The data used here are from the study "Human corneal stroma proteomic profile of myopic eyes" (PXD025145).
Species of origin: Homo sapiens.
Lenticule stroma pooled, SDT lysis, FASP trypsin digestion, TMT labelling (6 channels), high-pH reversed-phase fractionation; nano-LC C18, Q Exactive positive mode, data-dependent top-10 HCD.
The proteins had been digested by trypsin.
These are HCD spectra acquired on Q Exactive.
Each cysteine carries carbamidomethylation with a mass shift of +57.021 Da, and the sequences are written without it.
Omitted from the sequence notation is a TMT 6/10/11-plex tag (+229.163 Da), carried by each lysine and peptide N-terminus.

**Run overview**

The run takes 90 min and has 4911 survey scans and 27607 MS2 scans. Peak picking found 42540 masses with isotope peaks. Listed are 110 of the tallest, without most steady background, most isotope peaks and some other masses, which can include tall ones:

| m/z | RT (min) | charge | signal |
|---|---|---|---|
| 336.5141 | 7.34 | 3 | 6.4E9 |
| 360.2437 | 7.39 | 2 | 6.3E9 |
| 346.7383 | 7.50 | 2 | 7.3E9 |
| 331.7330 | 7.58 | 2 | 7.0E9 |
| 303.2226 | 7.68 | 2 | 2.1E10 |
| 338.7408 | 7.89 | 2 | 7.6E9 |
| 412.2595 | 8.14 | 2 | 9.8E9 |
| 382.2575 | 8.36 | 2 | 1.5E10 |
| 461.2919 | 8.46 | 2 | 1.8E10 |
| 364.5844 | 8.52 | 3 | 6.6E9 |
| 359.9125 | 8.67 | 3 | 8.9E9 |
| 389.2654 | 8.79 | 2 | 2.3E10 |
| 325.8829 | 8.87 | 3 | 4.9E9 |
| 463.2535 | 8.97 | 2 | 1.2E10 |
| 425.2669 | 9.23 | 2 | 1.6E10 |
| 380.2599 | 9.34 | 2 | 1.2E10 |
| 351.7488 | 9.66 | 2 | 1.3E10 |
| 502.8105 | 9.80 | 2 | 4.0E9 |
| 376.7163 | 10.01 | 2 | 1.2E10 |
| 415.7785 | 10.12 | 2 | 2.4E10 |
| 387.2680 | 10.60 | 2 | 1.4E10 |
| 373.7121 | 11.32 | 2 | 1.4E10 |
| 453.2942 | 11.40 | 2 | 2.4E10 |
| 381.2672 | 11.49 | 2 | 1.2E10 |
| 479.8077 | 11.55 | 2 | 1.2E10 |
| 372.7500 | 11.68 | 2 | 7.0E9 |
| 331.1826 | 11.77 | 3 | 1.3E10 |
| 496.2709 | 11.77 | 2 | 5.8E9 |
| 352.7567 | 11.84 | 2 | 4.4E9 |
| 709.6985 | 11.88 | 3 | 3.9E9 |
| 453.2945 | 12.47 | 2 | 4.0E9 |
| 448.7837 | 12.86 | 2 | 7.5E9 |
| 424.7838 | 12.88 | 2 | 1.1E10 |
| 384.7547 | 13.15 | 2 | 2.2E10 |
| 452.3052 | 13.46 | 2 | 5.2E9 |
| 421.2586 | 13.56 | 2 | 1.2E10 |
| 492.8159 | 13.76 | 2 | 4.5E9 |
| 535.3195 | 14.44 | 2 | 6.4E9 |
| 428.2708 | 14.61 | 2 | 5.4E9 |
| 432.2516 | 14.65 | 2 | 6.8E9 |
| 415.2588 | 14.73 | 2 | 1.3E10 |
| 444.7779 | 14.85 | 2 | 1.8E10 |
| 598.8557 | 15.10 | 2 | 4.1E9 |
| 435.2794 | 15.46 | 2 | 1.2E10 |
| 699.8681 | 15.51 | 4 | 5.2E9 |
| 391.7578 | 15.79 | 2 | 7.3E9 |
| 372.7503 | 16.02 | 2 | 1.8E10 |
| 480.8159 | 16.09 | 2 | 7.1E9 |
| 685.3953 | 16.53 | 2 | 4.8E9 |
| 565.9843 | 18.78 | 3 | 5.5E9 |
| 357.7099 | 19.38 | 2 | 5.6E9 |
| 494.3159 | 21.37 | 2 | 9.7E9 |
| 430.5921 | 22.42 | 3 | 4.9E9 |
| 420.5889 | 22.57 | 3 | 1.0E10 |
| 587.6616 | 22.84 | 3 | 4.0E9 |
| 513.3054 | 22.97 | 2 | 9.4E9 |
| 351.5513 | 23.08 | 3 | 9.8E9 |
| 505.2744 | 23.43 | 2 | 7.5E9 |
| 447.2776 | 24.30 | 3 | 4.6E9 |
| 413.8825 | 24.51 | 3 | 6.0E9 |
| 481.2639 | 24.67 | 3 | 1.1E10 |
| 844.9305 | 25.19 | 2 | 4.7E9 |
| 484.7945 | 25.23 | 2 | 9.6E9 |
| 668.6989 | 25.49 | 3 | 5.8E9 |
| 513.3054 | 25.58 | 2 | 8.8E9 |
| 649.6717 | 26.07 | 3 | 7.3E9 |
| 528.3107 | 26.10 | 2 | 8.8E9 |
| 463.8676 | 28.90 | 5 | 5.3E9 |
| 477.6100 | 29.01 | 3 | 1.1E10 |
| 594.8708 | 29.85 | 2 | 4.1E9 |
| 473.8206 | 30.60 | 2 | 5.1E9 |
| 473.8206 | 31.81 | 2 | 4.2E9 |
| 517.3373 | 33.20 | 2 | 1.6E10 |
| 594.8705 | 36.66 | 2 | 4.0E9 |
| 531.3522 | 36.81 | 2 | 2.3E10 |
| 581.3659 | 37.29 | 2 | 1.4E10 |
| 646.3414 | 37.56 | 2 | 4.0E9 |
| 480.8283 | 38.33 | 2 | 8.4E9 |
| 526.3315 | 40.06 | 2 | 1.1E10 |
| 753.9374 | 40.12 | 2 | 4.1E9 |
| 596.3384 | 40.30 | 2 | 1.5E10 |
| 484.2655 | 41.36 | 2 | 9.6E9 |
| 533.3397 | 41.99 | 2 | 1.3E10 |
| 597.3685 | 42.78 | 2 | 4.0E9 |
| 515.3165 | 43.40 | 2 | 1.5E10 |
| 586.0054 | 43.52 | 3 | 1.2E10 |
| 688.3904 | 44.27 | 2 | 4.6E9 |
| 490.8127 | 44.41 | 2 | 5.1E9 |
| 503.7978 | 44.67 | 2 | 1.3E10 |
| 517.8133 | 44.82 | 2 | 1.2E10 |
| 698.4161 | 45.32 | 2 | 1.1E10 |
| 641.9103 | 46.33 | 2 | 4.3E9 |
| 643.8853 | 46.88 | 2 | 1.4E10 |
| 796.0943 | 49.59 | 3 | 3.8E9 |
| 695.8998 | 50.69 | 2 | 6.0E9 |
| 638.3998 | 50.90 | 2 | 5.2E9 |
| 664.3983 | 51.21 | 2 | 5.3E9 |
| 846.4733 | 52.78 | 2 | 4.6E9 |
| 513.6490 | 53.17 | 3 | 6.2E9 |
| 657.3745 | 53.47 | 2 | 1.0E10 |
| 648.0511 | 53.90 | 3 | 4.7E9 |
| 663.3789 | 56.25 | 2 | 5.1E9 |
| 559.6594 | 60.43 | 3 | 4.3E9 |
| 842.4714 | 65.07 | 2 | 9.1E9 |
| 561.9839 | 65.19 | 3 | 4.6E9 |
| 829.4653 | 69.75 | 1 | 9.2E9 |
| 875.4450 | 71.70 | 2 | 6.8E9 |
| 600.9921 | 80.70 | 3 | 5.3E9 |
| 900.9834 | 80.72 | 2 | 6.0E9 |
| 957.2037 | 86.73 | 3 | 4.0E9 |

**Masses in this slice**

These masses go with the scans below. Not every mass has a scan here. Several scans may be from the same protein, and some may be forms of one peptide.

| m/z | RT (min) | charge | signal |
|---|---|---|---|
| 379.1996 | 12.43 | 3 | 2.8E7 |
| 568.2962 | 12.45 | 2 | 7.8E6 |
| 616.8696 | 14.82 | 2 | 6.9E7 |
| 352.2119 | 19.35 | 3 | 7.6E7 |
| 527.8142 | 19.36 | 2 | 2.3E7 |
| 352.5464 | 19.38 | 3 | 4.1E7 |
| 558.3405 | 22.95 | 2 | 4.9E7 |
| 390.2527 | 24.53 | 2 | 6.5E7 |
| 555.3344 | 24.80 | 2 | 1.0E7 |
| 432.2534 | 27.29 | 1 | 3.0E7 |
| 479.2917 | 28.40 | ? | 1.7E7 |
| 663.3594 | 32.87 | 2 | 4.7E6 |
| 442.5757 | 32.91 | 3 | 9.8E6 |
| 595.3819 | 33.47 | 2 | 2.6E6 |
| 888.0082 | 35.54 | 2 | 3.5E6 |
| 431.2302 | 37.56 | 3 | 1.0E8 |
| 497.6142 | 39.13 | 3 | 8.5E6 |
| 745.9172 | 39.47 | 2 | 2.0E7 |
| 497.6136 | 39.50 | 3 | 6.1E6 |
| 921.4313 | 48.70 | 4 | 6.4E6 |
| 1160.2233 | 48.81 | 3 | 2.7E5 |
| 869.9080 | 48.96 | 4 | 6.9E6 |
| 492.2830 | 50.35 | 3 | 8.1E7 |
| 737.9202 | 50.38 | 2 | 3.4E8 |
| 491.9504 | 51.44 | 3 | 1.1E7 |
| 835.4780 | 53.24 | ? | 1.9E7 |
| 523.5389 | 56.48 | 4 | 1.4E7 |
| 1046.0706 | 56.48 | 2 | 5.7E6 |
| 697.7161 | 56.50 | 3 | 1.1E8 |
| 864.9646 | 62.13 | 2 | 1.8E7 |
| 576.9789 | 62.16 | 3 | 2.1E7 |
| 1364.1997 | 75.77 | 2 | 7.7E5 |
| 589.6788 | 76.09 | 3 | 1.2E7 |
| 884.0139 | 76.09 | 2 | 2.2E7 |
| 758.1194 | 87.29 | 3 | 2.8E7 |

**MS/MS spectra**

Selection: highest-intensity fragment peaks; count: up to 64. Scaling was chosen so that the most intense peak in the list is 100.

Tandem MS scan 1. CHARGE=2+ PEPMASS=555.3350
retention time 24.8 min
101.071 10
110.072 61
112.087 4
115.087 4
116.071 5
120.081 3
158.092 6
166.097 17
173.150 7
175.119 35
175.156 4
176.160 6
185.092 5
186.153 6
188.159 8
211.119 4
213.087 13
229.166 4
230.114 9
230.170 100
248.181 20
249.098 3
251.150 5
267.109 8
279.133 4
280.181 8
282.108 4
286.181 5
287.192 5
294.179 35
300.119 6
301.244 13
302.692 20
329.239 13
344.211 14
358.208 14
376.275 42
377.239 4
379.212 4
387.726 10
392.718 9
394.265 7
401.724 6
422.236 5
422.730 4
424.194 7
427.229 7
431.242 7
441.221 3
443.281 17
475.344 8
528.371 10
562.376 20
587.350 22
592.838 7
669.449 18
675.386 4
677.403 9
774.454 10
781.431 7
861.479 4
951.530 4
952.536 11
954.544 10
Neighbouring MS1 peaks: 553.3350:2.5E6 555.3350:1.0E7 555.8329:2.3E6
Sequences that fit:
1. VNLLHER | 65%
Source protein: Protein Niban 1 (NIBAN1, Q9BZQ8), if the peptide is right
Labelled peaks:
175.119,y1
441.221,y3
781.431,y6
329.239,b1
443.281,b2
669.449,b4
158.092,y1-17
424.194,y3-17
301.244,a1
528.371,a3
110.072,Imm-H
112.087,Imm-R-17
230.170,cleaved tag

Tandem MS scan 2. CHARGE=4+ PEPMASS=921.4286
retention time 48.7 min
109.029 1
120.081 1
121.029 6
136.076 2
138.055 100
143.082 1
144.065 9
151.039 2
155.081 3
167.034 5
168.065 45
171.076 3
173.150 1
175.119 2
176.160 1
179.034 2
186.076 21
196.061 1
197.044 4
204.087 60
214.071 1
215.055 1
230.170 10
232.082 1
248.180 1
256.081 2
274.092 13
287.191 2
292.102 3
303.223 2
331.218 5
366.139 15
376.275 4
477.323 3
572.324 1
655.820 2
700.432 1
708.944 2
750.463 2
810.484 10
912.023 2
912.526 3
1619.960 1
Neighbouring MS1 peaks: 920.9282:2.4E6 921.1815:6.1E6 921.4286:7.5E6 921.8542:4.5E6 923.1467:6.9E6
Sequences that fit:
1. TPLTANITK with an N-glycan of about 2264 Da, composition not settled, taking the precursor as the M+2 isotope peak | 90%
Source protein: Immunoglobulin alpha-2 heavy chain (P0DOX2) (or a close relative)
Labelled peaks:
376.275,y1
477.323,y2
331.218,b1
287.191,y3-17(2+)
303.223,a1
138.055,oxonium HexNAc fragment
144.065,oxonium HexNAc fragment
168.065,oxonium HexNAc-2H2O
186.076,oxonium HexNAc-H2O
204.087,oxonium HexNAc
366.139,oxonium HexHexNAc
708.944,Y0(2+)
810.484,Y1(2+)
912.023,Y2(2+)
1619.960,Y1
230.170,cleaved tag
912.526,Y2(2+) 13C

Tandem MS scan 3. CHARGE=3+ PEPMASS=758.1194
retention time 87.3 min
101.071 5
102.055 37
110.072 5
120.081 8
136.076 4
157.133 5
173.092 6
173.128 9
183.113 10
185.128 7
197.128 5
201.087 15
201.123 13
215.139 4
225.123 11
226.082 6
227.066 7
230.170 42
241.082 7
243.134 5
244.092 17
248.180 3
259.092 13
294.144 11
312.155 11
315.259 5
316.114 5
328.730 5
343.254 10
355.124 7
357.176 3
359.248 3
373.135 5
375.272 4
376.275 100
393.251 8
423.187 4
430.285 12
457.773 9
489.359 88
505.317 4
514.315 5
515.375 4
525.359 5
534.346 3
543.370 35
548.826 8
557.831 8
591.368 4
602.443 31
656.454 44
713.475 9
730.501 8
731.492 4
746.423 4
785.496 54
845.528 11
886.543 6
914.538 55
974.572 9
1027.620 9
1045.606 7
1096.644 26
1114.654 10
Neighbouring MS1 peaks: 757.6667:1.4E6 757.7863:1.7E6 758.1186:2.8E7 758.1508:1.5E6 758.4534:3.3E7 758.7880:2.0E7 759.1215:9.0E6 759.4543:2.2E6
Sequences that fit:
1. LSLLEELSLAEN(deam)QLLK | 95%
2. LSLLEELSLAENQ(deam)LLK | 5%
Source protein: Mimecan (OGN, P20774)
Labelled peaks (top candidate):
376.275,y1
489.359,y2
602.443,y3
730.501,y4
845.528,y5
974.572,y6
1045.606,y7
343.254,b1
430.285,b2
543.370,b3
656.454,b4
785.496,b5
914.538,b6
1027.620,b7
1114.654,b8
359.248,y1-17
713.475,y4-17
525.359,b3-18
1096.644,b8-18
315.259,a1
515.375,a3
886.543,a6
157.133,int. LA-28
173.092,int. AE-28
173.128,int. SL-28
183.113,int. SL-18
185.128,int. LA
201.087,int. AE
201.123,int. SL
215.139,int. LE-28
225.123,int. LE-18
241.082,int. EE-18
243.134,int. LE
244.092,int. N(deam)Q
259.092,int. EE
316.114,int. AEN(deam)
355.124,int. EN(deam)Q-18
357.176,int. N(deam)QL
373.135,int. EN(deam)Q
101.071,Imm-Q
102.055,Imm-E
230.170,cleaved tag

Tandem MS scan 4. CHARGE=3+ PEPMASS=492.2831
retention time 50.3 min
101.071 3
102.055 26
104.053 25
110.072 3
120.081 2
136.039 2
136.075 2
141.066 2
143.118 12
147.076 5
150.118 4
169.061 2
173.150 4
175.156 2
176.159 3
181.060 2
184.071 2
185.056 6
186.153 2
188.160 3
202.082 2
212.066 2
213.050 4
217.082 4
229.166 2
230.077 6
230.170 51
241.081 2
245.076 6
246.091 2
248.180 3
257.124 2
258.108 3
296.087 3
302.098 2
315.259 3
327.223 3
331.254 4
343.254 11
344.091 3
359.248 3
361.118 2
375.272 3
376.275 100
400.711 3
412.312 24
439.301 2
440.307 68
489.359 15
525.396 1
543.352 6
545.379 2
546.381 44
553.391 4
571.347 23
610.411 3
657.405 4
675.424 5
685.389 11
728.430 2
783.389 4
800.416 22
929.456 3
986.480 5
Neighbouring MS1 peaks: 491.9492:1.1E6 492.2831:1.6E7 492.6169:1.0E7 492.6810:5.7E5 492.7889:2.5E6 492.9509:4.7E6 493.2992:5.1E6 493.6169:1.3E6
Sequences that fit:
1. PLMNDEGLK | 99%
Source protein: Aldehyde dehydrogenase, dimeric NADP-preferring (ALDH3A1, P30838)
Labelled peaks:
376.275,y1
489.359,y2
546.381,y3
675.424,y4
327.223,b1
440.307,b2
571.347,b3
685.389,b4
800.416,b5
929.456,b6
986.480,b7
359.248,y1-17
783.389,b5-17
412.312,a2
543.352,a3
202.082,int. ND-28
217.082,int. DE-28
230.077,int. ND
245.076,int. DE
246.091,int. MN
302.098,int. DEG
361.118,int. MND
102.055,Imm-E
104.053,Imm-M
230.170,cleaved tag

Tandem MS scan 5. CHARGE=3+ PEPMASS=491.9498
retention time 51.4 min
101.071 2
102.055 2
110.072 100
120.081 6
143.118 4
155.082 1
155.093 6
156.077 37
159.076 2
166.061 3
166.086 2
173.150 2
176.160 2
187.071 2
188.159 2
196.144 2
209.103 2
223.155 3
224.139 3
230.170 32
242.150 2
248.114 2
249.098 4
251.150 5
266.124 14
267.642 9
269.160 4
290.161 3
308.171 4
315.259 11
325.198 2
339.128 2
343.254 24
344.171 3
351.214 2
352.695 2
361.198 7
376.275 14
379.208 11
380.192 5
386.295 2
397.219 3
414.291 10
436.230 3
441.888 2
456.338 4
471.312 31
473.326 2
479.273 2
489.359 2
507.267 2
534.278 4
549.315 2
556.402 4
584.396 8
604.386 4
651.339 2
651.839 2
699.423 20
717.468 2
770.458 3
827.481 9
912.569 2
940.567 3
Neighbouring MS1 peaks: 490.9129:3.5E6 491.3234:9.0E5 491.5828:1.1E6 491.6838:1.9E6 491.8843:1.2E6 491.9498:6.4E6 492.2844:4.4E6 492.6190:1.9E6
Sequences that fit:
1. LAGLDAGLHQLH | 99%
Source protein: C-type lectin domain family 11 member A (CLEC11A, Q9Y240)
Labelled peaks:
156.077,y1
269.160,y2
397.219,y3
534.278,y4
267.642,y4(2+)
352.695,y6(2+)
343.254,b1
414.291,b2
471.312,b3
584.396,b4
699.423,b5
770.458,b6
827.481,b7
940.567,b8
251.150,y2-18
379.208,y3-18
380.192,y3-17
315.259,a1
386.295,a2
556.402,a4
912.569,a8
159.076,int. DA-28
187.071,int. DA
242.150,int. QL
266.124,int. HQ
308.171,int. GLH
436.230,int. GLHQ
101.071,Imm-Q
110.072,Imm-H
230.170,cleaved tag

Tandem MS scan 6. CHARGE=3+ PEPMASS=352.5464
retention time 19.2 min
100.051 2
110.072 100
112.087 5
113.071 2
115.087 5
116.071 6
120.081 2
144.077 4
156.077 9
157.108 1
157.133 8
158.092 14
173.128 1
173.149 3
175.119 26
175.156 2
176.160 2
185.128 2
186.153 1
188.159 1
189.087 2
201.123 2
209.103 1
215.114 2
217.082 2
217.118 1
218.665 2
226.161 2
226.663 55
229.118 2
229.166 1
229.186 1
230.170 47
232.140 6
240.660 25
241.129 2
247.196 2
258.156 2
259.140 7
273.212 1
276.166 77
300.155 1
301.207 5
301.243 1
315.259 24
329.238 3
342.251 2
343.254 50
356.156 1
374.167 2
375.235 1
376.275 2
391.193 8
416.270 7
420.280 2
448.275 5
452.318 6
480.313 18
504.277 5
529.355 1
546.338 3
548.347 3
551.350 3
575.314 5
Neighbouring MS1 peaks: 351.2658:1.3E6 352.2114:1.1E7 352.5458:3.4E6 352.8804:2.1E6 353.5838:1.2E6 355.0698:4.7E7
Sequences that fit:
1. LHALDTR isolated at M+1 | 99%
Source protein: C-type lectin domain family 11 member A (CLEC11A, Q9Y240)
Labelled peaks:
175.119,y1
276.166,y2
391.193,y3
504.277,y4
575.314,y5
343.254,b1
480.313,b2
240.660,b2(2+)
551.350,b3
157.108,y1-18
158.092,y1-17
258.156,y2-18
259.140,y2-17
374.167,y3-17
315.259,a1
452.318,a2
157.133,int. AL-28
185.128,int. AL
189.087,int. DT-28
201.123,int. LD-28
209.103,int. HA
217.082,int. DT
229.118,int. LD
300.155,int. ALD
110.072,Imm-H
112.087,Imm-R-17
230.170,cleaved tag

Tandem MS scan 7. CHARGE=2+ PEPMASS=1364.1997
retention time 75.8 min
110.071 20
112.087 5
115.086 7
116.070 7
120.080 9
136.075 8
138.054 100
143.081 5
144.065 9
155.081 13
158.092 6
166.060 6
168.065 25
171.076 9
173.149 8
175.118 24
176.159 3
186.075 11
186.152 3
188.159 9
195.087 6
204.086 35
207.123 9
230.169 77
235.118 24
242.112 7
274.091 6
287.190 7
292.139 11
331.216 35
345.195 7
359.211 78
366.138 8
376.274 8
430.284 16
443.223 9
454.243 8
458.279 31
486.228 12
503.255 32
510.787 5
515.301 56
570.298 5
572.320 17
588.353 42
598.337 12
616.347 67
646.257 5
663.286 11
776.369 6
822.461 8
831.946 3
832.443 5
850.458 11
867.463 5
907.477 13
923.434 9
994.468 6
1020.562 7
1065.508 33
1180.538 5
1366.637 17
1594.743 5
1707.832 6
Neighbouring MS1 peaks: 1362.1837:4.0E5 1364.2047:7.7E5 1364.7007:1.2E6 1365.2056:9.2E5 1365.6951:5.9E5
Sequences that fit:
1. EVGTPHGIILDSVDAAFICPGSSR | 99%
Source protein: Hemopexin (HPX, P02790)
Labelled peaks:
175.118,y1
503.255,y5
663.286,y6
776.369,y7
923.434,y8
994.468,y9
1065.508,y10
1180.538,y11
1366.637,y13
1594.743,y15
1707.832,y16
359.211,b1
458.279,b2
515.301,b3
616.347,b4
850.458,b6
907.477,b7
1020.562,b8
831.946,b14(2+)
867.463,b15(2+)
158.092,y1-17
486.228,y5-17
646.257,y6-17
598.337,b4-18
832.443,b6-18
331.216,a1
430.284,a2
588.353,a4
822.461,a6
115.086,int. AA-28
143.081,int. AA
155.081,int. PG
195.087,int. HG
207.123,int. PH-28
235.118,int. PH
242.112,int. PGS
292.139,int. PHG
110.071,Imm-H
112.087,Imm-R-17
120.080,Imm-F
230.169,cleaved tag

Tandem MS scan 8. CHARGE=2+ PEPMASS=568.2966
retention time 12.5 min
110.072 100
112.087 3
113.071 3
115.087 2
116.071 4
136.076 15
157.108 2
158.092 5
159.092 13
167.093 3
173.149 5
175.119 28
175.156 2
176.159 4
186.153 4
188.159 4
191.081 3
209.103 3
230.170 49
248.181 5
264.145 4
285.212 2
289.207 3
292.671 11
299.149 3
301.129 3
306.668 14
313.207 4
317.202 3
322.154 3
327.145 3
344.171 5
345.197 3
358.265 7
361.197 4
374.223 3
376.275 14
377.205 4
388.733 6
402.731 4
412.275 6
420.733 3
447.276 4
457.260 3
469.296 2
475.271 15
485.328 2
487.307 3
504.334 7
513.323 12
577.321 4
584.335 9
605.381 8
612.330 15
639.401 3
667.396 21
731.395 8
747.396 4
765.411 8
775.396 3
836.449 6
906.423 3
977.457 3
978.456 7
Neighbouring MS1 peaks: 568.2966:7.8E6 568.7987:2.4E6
Sequences that fit:
1. SGTHYWR | 98%
Source protein: Hemopexin (HPX, P02790)
Labelled peaks:
175.119,y1
361.197,y2
317.202,b1
374.223,b2
475.271,b3
612.330,b4
306.668,b4(2+)
775.396,b5
157.108,y1-18
158.092,y1-17
344.171,y2-17
457.260,b3-18
289.207,a1
447.276,a3
584.335,a4
747.396,a5
301.129,int. HY
110.072,Imm-H
112.087,Imm-R-17
136.076,Imm-Y
159.092,Imm-W
230.170,cleaved tag

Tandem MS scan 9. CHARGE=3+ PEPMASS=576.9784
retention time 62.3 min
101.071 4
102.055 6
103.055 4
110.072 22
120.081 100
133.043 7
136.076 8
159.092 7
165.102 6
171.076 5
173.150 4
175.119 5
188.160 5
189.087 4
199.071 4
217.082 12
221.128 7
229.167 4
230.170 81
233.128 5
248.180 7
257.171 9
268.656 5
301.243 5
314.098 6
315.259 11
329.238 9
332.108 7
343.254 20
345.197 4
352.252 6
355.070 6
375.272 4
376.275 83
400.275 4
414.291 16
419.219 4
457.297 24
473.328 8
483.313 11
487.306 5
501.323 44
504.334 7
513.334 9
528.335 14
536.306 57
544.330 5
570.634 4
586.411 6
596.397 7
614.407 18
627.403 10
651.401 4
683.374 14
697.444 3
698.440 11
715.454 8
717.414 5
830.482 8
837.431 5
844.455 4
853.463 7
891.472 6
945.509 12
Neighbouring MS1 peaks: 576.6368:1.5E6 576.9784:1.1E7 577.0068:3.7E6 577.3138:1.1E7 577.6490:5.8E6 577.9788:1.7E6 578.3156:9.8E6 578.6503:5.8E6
Sequences that fit:
1. IASITDDTFCK | 99%
Source protein: Mimecan (OGN, P20774)
Labelled peaks:
376.275,y1
536.306,y2
268.656,y2(2+)
683.374,y3
343.254,b1
414.291,b2
501.323,b3
614.407,b4
715.454,b5
830.482,b6
945.509,b7
483.313,b3-18
596.397,b4-18
697.444,b5-18
315.259,a1
473.328,a3
586.411,a4
189.087,int. TD-28
199.071,int. TD-18
217.082,int. TD
314.098,int. TDD-18
332.108,int. TDD
120.081,Imm-F
133.043,Imm-C(cam)
230.170,cleaved tag

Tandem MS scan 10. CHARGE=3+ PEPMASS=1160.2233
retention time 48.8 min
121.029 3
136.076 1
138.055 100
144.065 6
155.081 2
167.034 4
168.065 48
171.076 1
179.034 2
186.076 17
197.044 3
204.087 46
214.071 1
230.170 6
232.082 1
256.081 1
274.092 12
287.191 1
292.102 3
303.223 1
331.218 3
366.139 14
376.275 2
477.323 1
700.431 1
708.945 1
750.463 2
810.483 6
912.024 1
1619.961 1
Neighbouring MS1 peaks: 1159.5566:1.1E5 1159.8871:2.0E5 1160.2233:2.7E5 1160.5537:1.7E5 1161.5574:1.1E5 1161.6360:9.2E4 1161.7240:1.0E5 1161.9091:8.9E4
Sequences that fit:
1. TPLTANITK plus an N-glycan near 2061 Da; its composition is open, taking the precursor as the M+1 isotope peak | 90%
Source protein: Immunoglobulin alpha-2 heavy chain (P0DOX2) (or a close relative)
Labelled peaks:
376.275,y1
477.323,y2
331.218,b1
287.191,y3-17(2+)
303.223,a1
138.055,oxonium HexNAc fragment
144.065,oxonium HexNAc fragment
168.065,oxonium HexNAc-2H2O
186.076,oxonium HexNAc-H2O
204.087,oxonium HexNAc
366.139,oxonium HexHexNAc
708.945,Y0(2+)
810.483,Y1(2+)
912.024,Y2(2+)
1619.961,Y1
230.170,cleaved tag

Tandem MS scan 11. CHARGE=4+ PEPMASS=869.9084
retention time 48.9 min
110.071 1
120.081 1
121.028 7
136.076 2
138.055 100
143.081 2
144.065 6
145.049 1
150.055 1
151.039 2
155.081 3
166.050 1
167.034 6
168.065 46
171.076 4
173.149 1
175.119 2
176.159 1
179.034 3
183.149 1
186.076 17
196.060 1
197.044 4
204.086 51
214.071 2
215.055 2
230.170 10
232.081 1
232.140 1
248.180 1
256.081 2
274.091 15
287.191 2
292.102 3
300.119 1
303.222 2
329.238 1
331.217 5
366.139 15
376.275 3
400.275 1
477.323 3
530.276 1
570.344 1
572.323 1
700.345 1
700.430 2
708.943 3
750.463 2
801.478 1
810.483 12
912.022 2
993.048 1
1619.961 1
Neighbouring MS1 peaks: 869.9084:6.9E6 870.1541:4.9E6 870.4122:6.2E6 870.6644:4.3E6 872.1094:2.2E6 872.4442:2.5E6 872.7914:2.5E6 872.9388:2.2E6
Sequences that fit:
1. TPLTANITK plus an N-glycan near 2060 Da; its composition is open | 90%
Source protein: Immunoglobulin alpha-2 heavy chain (P0DOX2) (or a close relative)
Labelled peaks:
376.275,y1
477.323,y2
331.217,b1
287.191,y3-17(2+)
303.222,a1
400.275,a2
138.055,oxonium HexNAc fragment
144.065,oxonium HexNAc fragment
168.065,oxonium HexNAc-2H2O
186.076,oxonium HexNAc-H2O
204.086,oxonium HexNAc
274.091,oxonium NeuAc-H2O
292.102,oxonium NeuAc
366.139,oxonium HexHexNAc
708.943,Y0(2+)
810.483,Y1(2+)
912.022,Y2(2+)
993.048,Y3(2+)
1619.961,Y1
230.170,cleaved tag

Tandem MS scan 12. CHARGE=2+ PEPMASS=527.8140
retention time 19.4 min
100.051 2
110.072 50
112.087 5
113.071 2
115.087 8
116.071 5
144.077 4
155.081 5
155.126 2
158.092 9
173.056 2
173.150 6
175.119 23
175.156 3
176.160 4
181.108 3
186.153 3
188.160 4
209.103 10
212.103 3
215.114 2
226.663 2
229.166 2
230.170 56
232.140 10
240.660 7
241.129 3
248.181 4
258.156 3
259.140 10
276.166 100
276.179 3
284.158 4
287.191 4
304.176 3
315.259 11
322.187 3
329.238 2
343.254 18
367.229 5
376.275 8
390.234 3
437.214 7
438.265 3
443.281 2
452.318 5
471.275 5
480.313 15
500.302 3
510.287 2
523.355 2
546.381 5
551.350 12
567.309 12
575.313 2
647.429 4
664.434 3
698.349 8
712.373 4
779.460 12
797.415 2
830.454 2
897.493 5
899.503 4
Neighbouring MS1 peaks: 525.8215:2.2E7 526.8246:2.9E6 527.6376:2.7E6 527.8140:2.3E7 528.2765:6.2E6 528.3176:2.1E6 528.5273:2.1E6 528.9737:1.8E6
Sequences that fit:
1. LHALDTR | 98%
Source protein: C-type lectin domain family 11 member A (CLEC11A, Q9Y240)
Labelled peaks:
175.119,y1
276.166,y2
575.313,y5
712.373,y6
343.254,b1
480.313,b2
551.350,b3
664.434,b4
779.460,b5
390.234,b5(2+)
158.092,y1-17
258.156,y2-18
259.140,y2-17
315.259,a1
452.318,a2
523.355,a3
181.108,int. HA-28
209.103,int. HA
322.187,int. HAL
437.214,int. HALD
110.072,Imm-H
112.087,Imm-R-17
230.170,cleaved tag

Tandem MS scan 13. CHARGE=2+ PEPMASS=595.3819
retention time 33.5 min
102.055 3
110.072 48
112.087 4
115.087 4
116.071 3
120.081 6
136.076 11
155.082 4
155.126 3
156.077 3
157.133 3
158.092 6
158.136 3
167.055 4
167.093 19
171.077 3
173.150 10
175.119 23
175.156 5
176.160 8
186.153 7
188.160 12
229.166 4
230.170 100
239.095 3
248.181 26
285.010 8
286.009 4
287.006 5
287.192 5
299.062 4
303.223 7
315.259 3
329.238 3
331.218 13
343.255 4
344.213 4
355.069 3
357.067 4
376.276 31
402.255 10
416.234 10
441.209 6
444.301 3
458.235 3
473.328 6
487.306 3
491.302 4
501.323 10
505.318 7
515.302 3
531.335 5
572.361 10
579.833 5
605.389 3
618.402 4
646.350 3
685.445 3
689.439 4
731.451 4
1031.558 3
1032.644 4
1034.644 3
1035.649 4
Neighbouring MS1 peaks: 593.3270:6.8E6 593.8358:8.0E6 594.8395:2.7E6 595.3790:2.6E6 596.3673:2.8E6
Sequences that fit:
1. TAVAIEK | 98%
Source protein: Protein Niban 1 (NIBAN1, Q9BZQ8)
Labelled peaks:
376.276,y1
505.318,y2
618.402,y3
689.439,y4
331.218,b1
402.255,b2
501.323,b3
572.361,b4
685.445,b5
487.306,y2-18
303.223,a1
473.328,a3
102.055,Imm-E
230.170,cleaved tag

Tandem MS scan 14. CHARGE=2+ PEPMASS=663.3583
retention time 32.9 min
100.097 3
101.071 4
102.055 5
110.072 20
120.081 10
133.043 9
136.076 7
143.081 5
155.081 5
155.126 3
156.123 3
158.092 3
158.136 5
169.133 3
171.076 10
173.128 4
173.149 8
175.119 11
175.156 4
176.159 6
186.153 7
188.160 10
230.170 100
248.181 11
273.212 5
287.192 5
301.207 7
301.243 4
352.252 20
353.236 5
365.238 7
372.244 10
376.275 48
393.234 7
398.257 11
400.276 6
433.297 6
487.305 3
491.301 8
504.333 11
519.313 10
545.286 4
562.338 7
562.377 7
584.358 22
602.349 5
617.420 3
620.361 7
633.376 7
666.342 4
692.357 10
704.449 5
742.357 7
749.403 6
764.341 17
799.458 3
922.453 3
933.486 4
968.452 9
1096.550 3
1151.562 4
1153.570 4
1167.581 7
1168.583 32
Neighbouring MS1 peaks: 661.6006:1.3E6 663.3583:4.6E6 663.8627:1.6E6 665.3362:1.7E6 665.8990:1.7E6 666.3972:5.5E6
Sequences that fit:
1. YYADSVK plus a sodium ion in place of a proton (+21.982 Da), site not determined | 90%
Source protein: Immunoglobulin alpha-2 heavy chain (P0DOX2) (or a close relative)
Labelled peaks:
376.275,y1
562.377,y3
933.486,y6
393.234,b1
764.341,b4
365.238,a1
136.076,Imm-Y
230.170,cleaved tag

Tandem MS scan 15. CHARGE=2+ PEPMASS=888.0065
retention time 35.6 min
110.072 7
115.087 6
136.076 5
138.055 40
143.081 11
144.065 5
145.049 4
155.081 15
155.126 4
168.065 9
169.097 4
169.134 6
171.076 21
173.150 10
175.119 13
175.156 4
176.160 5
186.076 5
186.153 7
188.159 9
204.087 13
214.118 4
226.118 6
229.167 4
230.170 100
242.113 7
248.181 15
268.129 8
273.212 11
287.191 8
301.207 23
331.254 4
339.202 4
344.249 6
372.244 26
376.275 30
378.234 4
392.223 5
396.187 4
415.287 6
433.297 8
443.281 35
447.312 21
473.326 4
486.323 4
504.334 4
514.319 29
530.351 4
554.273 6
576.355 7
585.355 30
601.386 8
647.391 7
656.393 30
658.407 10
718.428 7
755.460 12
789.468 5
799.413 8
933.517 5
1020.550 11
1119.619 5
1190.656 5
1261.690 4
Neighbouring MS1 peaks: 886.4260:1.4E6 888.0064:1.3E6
Sequences that fit:
1. AAAAAAVSGSAAAEAK | 99%
Source protein: Attractin (ATRN, O75882)
Labelled peaks:
376.275,y1
447.312,y2
576.355,y3
647.391,y4
718.428,y5
789.468,y6
933.517,y8
1020.550,y9
1119.619,y10
1190.656,y11
1261.690,y12
301.207,b1
372.244,b2
443.281,b3
514.319,b4
585.355,b5
656.393,b6
755.460,b7
273.212,a1
344.249,a2
415.287,a3
486.323,a4
115.087,int. AA-28
143.081,int. AA
214.118,int. AAA
230.170,cleaved tag

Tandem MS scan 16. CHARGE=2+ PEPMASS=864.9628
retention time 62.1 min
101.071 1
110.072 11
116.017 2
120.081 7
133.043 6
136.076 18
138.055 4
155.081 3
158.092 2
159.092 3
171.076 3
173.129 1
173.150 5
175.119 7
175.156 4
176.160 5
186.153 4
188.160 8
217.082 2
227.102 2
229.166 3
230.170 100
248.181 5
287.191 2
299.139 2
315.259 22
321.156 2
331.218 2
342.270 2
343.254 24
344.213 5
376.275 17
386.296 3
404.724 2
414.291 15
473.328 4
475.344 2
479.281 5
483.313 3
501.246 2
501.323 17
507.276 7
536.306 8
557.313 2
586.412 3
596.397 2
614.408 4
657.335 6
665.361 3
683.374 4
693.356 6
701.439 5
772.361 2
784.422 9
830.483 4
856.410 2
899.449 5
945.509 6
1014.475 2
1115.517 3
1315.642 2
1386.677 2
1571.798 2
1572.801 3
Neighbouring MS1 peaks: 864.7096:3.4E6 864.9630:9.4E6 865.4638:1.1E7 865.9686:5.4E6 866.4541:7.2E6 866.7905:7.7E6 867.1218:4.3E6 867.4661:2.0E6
Same neutral mass as scan 9, in a different charge state and at about the same time. The peaks in common include that scan's b2, b3, b4, b6, b7, y1, y2 and y3.
Sequences that fit:
1. IASITDDTFCK | 99%
Source protein: Mimecan (OGN, P20774)
Labelled peaks:
376.275,y1
536.306,y2
683.374,y3
784.422,y4
899.449,y5
1014.475,y6
1115.517,y7
1315.642,y9
1386.677,y10
343.254,b1
414.291,b2
501.323,b3
614.408,b4
830.483,b6
945.509,b7
665.361,y3-18
483.313,b3-18
596.397,b4-18
315.259,a1
386.296,a2
473.328,a3
586.412,a4
120.081,Imm-F
133.043,Imm-C(cam)
230.170,cleaved tag

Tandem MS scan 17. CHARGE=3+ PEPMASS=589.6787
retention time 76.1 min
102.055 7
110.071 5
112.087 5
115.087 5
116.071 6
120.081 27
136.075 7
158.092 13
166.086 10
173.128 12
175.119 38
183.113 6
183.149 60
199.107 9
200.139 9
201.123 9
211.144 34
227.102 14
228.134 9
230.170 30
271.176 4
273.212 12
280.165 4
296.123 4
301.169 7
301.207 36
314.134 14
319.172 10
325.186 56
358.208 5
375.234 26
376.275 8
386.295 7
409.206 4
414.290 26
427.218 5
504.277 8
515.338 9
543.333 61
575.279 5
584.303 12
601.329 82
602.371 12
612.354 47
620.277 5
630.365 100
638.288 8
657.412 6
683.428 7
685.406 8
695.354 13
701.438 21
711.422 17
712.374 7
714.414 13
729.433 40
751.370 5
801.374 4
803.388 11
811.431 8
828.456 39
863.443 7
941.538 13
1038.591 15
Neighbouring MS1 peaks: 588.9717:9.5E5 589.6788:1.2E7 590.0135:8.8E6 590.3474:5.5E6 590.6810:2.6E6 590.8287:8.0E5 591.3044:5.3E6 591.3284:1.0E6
Sequences that fit:
1. ALESVPLNLPESLR | 99%
Source protein: Mimecan (OGN, P20774)
Labelled peaks:
175.119,y1
375.234,y3
504.277,y4
601.329,y5
301.169,y5(2+)
714.414,y6
828.456,y7
941.538,y8
1038.591,y9
301.207,b1
414.290,b2
543.333,b3
630.365,b4
729.433,b5
158.092,y1-17
271.176,y2-17
358.208,y3-17
584.303,y5-17
811.431,y7-17
612.354,b4-18
711.422,b5-18
273.212,a1
386.295,a2
515.338,a3
602.371,a4
701.438,a5
173.128,int. SL-28
183.113,int. SL-18
183.149,int. PL-28
199.107,int. PE-28
200.139,int. LN-28
201.123,int. SL
211.144,int. PL
227.102,int. PE
228.134,int. LN
296.123,int. PES-18
314.134,int. PES
325.186,int. PLN
427.218,int. LPES
102.055,Imm-E
112.087,Imm-R-17
230.170,cleaved tag

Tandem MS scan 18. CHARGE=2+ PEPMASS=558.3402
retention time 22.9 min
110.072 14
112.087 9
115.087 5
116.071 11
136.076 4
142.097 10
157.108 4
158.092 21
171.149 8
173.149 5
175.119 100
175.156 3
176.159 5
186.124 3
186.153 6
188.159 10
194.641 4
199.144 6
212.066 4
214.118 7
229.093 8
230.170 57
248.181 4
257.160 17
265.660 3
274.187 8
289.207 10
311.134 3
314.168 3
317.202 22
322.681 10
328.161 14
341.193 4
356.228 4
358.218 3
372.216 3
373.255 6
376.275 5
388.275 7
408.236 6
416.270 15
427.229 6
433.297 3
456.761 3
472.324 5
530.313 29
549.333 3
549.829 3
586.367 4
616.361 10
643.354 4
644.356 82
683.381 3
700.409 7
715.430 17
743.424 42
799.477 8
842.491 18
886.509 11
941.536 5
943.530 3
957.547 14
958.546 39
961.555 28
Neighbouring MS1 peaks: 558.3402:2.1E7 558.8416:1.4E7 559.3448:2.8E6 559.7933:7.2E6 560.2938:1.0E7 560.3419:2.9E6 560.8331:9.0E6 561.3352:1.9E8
Sequences that fit:
1. SVNNVVVR | 99%
Source protein: Attractin (ATRN, O75882)
Labelled peaks:
175.119,y1
274.187,y2
373.255,y3
472.324,y4
586.367,y5
700.409,y6
799.477,y7
317.202,b1
416.270,b2
530.313,b3
644.356,b4
743.424,b5
842.491,b6
157.108,y1-18
158.092,y1-17
257.160,y2-17
356.228,y3-17
683.381,y6-17
289.207,a1
388.275,a2
616.361,a4
715.430,a5
549.333,prec-18(2+)
549.829,prec-17(2+)
171.149,int. VV-28
186.124,int. VN-28
199.144,int. VV
214.118,int. VN
229.093,int. NN
328.161,int. VNN
427.229,int. VNNV
112.087,Imm-R-17
230.170,cleaved tag

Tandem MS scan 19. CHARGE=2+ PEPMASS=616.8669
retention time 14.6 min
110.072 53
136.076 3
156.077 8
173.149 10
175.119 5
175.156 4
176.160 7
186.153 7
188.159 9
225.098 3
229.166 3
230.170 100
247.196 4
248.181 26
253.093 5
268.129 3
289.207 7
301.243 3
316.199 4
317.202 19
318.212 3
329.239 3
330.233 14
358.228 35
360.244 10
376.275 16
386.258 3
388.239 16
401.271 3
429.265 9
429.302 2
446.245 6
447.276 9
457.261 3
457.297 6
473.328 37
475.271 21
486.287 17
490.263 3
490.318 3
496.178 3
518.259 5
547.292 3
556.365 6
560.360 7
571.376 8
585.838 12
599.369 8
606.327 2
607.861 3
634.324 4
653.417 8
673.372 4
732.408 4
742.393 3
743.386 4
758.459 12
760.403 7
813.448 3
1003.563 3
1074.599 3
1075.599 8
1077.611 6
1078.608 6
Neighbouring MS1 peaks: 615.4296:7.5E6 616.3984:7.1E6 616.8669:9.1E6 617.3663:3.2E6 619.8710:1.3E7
Sequences that fit:
1. SASPTSPK | 99%
Source protein: Immunoglobulin alpha-2 heavy chain (P0DOX2)
Labelled peaks:
376.275,y1
473.328,y2
560.360,y3
758.459,y5
317.202,b1
388.239,b2
475.271,b3
673.372,b5
760.403,b6
457.261,b3-18
742.393,b6-18
289.207,a1
360.244,a2
447.276,a3
732.408,a6
607.861,prec-18(2+)
230.170,cleaved tag

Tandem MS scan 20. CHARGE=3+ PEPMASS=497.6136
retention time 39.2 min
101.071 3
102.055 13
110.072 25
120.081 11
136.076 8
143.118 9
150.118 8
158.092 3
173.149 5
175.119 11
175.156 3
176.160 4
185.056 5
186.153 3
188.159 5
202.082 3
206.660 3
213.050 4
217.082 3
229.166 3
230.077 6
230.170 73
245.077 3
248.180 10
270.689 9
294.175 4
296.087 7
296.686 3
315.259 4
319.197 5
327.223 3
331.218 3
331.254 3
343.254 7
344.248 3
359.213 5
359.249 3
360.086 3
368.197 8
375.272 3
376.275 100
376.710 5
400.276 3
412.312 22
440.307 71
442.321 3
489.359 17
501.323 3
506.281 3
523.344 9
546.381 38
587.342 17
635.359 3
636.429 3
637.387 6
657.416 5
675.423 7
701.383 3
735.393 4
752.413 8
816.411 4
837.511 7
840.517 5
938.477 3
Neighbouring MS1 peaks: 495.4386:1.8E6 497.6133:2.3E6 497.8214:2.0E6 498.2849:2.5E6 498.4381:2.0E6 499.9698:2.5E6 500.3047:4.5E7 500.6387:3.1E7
Against scan 4, this peptide measures about 15.99 Da heavier. The peaks in common include that scan's b1, b2, y1, y2, y3 and y4. Moved by the same mass: that scan's b3 to 587.342, b4 to 701.383, b5 to 816.411.
Sequences that fit:
1. PLM(ox)NDEGLK | 99%
Source protein: Aldehyde dehydrogenase, dimeric NADP-preferring (ALDH3A1, P30838)
Labelled peaks:
376.275,y1
489.359,y2
546.381,y3
675.423,y4
327.223,b1
440.307,b2
587.342,b3
701.383,b4
816.411,b5
359.249,y1-17
657.416,y4-18
523.344,b3-64
637.387,b4-64
752.413,b5-64
938.477,b7-64
412.312,a2
202.082,int. ND-28
217.082,int. DE-28
230.077,int. ND
245.077,int. DE
102.055,Imm-E
230.170,cleaved tag

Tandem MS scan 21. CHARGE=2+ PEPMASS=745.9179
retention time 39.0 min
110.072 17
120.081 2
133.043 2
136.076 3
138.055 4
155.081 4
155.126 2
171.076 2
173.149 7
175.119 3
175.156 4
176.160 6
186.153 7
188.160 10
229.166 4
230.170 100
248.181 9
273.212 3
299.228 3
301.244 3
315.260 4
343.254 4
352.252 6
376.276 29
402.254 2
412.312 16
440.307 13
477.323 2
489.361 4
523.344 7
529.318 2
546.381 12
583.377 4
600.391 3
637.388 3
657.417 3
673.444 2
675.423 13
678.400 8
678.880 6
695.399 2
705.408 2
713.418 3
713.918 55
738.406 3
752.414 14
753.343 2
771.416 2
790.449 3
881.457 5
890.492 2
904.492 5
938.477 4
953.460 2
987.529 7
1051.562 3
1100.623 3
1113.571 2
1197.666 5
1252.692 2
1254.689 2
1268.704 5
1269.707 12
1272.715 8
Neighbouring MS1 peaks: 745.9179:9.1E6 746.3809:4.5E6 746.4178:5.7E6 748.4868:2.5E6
Same neutral mass as scan 20, in a different charge state and at about the same time. Recurring here: scan 20's b2, y1, y2, y3 and y4.
Sequences that fit:
1. PLM(ox)NDEGLK | 99%
Source protein: Aldehyde dehydrogenase, dimeric NADP-preferring (ALDH3A1, P30838)
Labelled peaks:
376.276,y1
489.361,y2
546.381,y3
675.423,y4
790.449,y5
904.492,y6
440.307,b2
657.417,y4-18
987.529,y7-64
523.344,b3-64
637.388,b4-64
752.414,b5-64
881.457,b6-64
938.477,b7-64
1051.562,b8-64
299.228,a1
412.312,a2
713.918,prec-64(2+)
230.170,cleaved tag

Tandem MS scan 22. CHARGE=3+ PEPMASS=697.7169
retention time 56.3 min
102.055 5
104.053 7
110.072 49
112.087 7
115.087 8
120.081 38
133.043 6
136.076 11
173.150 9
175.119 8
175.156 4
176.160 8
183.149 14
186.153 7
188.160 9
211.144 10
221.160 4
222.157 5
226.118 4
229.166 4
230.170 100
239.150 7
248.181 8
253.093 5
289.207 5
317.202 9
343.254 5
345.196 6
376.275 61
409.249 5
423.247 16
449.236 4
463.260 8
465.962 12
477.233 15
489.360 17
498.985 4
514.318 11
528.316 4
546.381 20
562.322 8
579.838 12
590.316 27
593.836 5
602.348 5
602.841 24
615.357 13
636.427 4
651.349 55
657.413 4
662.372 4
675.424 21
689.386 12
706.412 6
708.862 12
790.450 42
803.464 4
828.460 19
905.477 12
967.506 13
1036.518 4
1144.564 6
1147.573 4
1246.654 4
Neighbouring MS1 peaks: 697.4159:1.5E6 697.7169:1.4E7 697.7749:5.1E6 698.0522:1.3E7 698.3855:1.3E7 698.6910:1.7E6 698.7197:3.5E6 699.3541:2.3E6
Compared with scan 4, the neutral mass is about 616.30 Da heavier. The peaks in common include scan 4's y1, y2, y3 and y4.
Sequences that fit:
1. SCLVRPLMN(deam)DEGLK | 99%
Source protein: Aldehyde dehydrogenase, dimeric NADP-preferring (ALDH3A1, P30838)
Labelled peaks:
376.275,y1
489.360,y2
546.381,y3
675.424,y4
790.450,y5
905.477,y6
1036.518,y7
1246.654,y9
317.202,b1
477.233,b2
590.316,b3
689.386,b4
423.247,b5(2+)
528.316,b7(2+)
593.836,b8(2+)
651.349,b9(2+)
708.862,b10(2+)
657.413,y4-18
828.460,b5-17
463.260,b6-17(2+)
289.207,a1
449.236,a2
562.322,a3
183.149,int. PL-28
211.144,int. PL
102.055,Imm-E
104.053,Imm-M
112.087,Imm-R-17
133.043,Imm-C(cam)
230.170,cleaved tag

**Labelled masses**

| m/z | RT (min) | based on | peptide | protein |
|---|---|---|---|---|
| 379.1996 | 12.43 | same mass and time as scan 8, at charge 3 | SGTHYWR | HPX |
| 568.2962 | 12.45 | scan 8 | SGTHYWR | HPX |
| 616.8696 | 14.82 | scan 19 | SASPTSPK | Immunoglobulin alpha-2 heavy chain (P0DOX2) |
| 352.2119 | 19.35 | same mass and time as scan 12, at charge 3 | LHALDTR | CLEC11A |
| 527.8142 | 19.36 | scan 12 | LHALDTR | CLEC11A |
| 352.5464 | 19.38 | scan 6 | LHALDTR isolated at M+1 | CLEC11A |
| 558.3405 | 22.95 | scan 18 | SVNNVVVR | ATRN |
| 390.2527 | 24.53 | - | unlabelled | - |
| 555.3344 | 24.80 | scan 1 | VNLLHER (uncertain) | NIBAN1, if the peptide is right |
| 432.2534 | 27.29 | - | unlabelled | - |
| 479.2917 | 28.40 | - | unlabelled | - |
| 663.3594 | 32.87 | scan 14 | YYADSVK + a sodium ion in place of a proton (+21.982 Da) (site open) | Immunoglobulin alpha-2 heavy chain (P0DOX2) (or a close relative) |
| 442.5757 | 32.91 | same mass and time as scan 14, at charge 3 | YYADSVK + a sodium ion in place of a proton (+21.982 Da) (site open) | Immunoglobulin alpha-2 heavy chain (P0DOX2) (or a close relative) |
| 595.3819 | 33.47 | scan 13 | TAVAIEK | NIBAN1 |
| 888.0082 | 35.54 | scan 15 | AAAAAAVSGSAAAEAK | ATRN |
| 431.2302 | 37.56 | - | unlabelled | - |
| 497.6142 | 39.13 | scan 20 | PLM(ox)NDEGLK | ALDH3A1 |
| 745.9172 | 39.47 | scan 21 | PLM(ox)NDEGLK | ALDH3A1 |
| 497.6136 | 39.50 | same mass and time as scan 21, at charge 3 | PLM(ox)NDEGLK | ALDH3A1 |
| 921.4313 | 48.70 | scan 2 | TPLTANITK carrying about 2264 Da of N-glycan of unsettled composition, taking the precursor as the M+2 isotope peak | Immunoglobulin alpha-2 heavy chain (P0DOX2) (or a close relative) |
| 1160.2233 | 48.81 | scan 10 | TPLTANITK with an N-glycan of about 2061 Da, composition not settled, taking the precursor as the M+1 isotope peak | Immunoglobulin alpha-2 heavy chain (P0DOX2) (or a close relative) |
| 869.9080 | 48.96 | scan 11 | TPLTANITK with an N-glycan of about 2060 Da, composition not settled | Immunoglobulin alpha-2 heavy chain (P0DOX2) (or a close relative) |
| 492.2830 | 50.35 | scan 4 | PLMNDEGLK | ALDH3A1 |
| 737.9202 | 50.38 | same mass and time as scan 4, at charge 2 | PLMNDEGLK | ALDH3A1 |
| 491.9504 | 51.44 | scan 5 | LAGLDAGLHQLH | CLEC11A |
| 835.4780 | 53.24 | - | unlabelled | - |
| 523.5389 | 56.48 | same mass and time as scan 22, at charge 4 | SCLVRPLMN(deam)DEGLK | ALDH3A1 |
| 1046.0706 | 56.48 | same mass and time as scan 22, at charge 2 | SCLVRPLMN(deam)DEGLK | ALDH3A1 |
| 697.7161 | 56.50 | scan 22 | SCLVRPLMN(deam)DEGLK | ALDH3A1 |
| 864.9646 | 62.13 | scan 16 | IASITDDTFCK | OGN |
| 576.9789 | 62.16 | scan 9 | IASITDDTFCK | OGN |
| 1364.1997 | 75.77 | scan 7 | EVGTPHGIILDSVDAAFICPGSSR | HPX |
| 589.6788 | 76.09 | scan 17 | ALESVPLNLPESLR | OGN |
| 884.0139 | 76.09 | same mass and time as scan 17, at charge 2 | ALESVPLNLPESLR | OGN |
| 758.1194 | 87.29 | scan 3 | LSLLEELSLAEN(deam)QLLK (site uncertain) | OGN |

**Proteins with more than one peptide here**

- Scans 2, 10, 11, 14 and 19: 3 peptides of Immunoglobulin alpha-2 heavy chain (P0DOX2). These scans cover residues 58-64, 115-122 and 315-323 of its 455 residues. 2 of the peptides could also come from a close relative.
- Scans 3, 9, 16 and 17: 3 peptides of Mimecan (OGN, P20774). These scans cover residues 166-181, 224-237 and 246-256 of its 298 residues.
- Scans 4, 20, 21 and 22: 2 peptides of Aldehyde dehydrogenase, dimeric NADP-preferring (ALDH3A1, P30838). These scans cover residues 427-440 of its 453 residues.
- Scans 5, 6 and 12: 2 peptides of C-type lectin domain family 11 member A (CLEC11A, Q9Y240). These scans cover residues 115-126 and 129-135 of its 323 residues.
- Scans 7 and 8: 2 peptides of Hemopexin (HPX, P02790). These scans cover residues 278-284 and 348-371 of its 462 residues.
- Scans 15 and 18: 2 peptides of Attractin (ATRN, O75882). These scans cover residues 84-99 and 385-392 of its 1429 residues.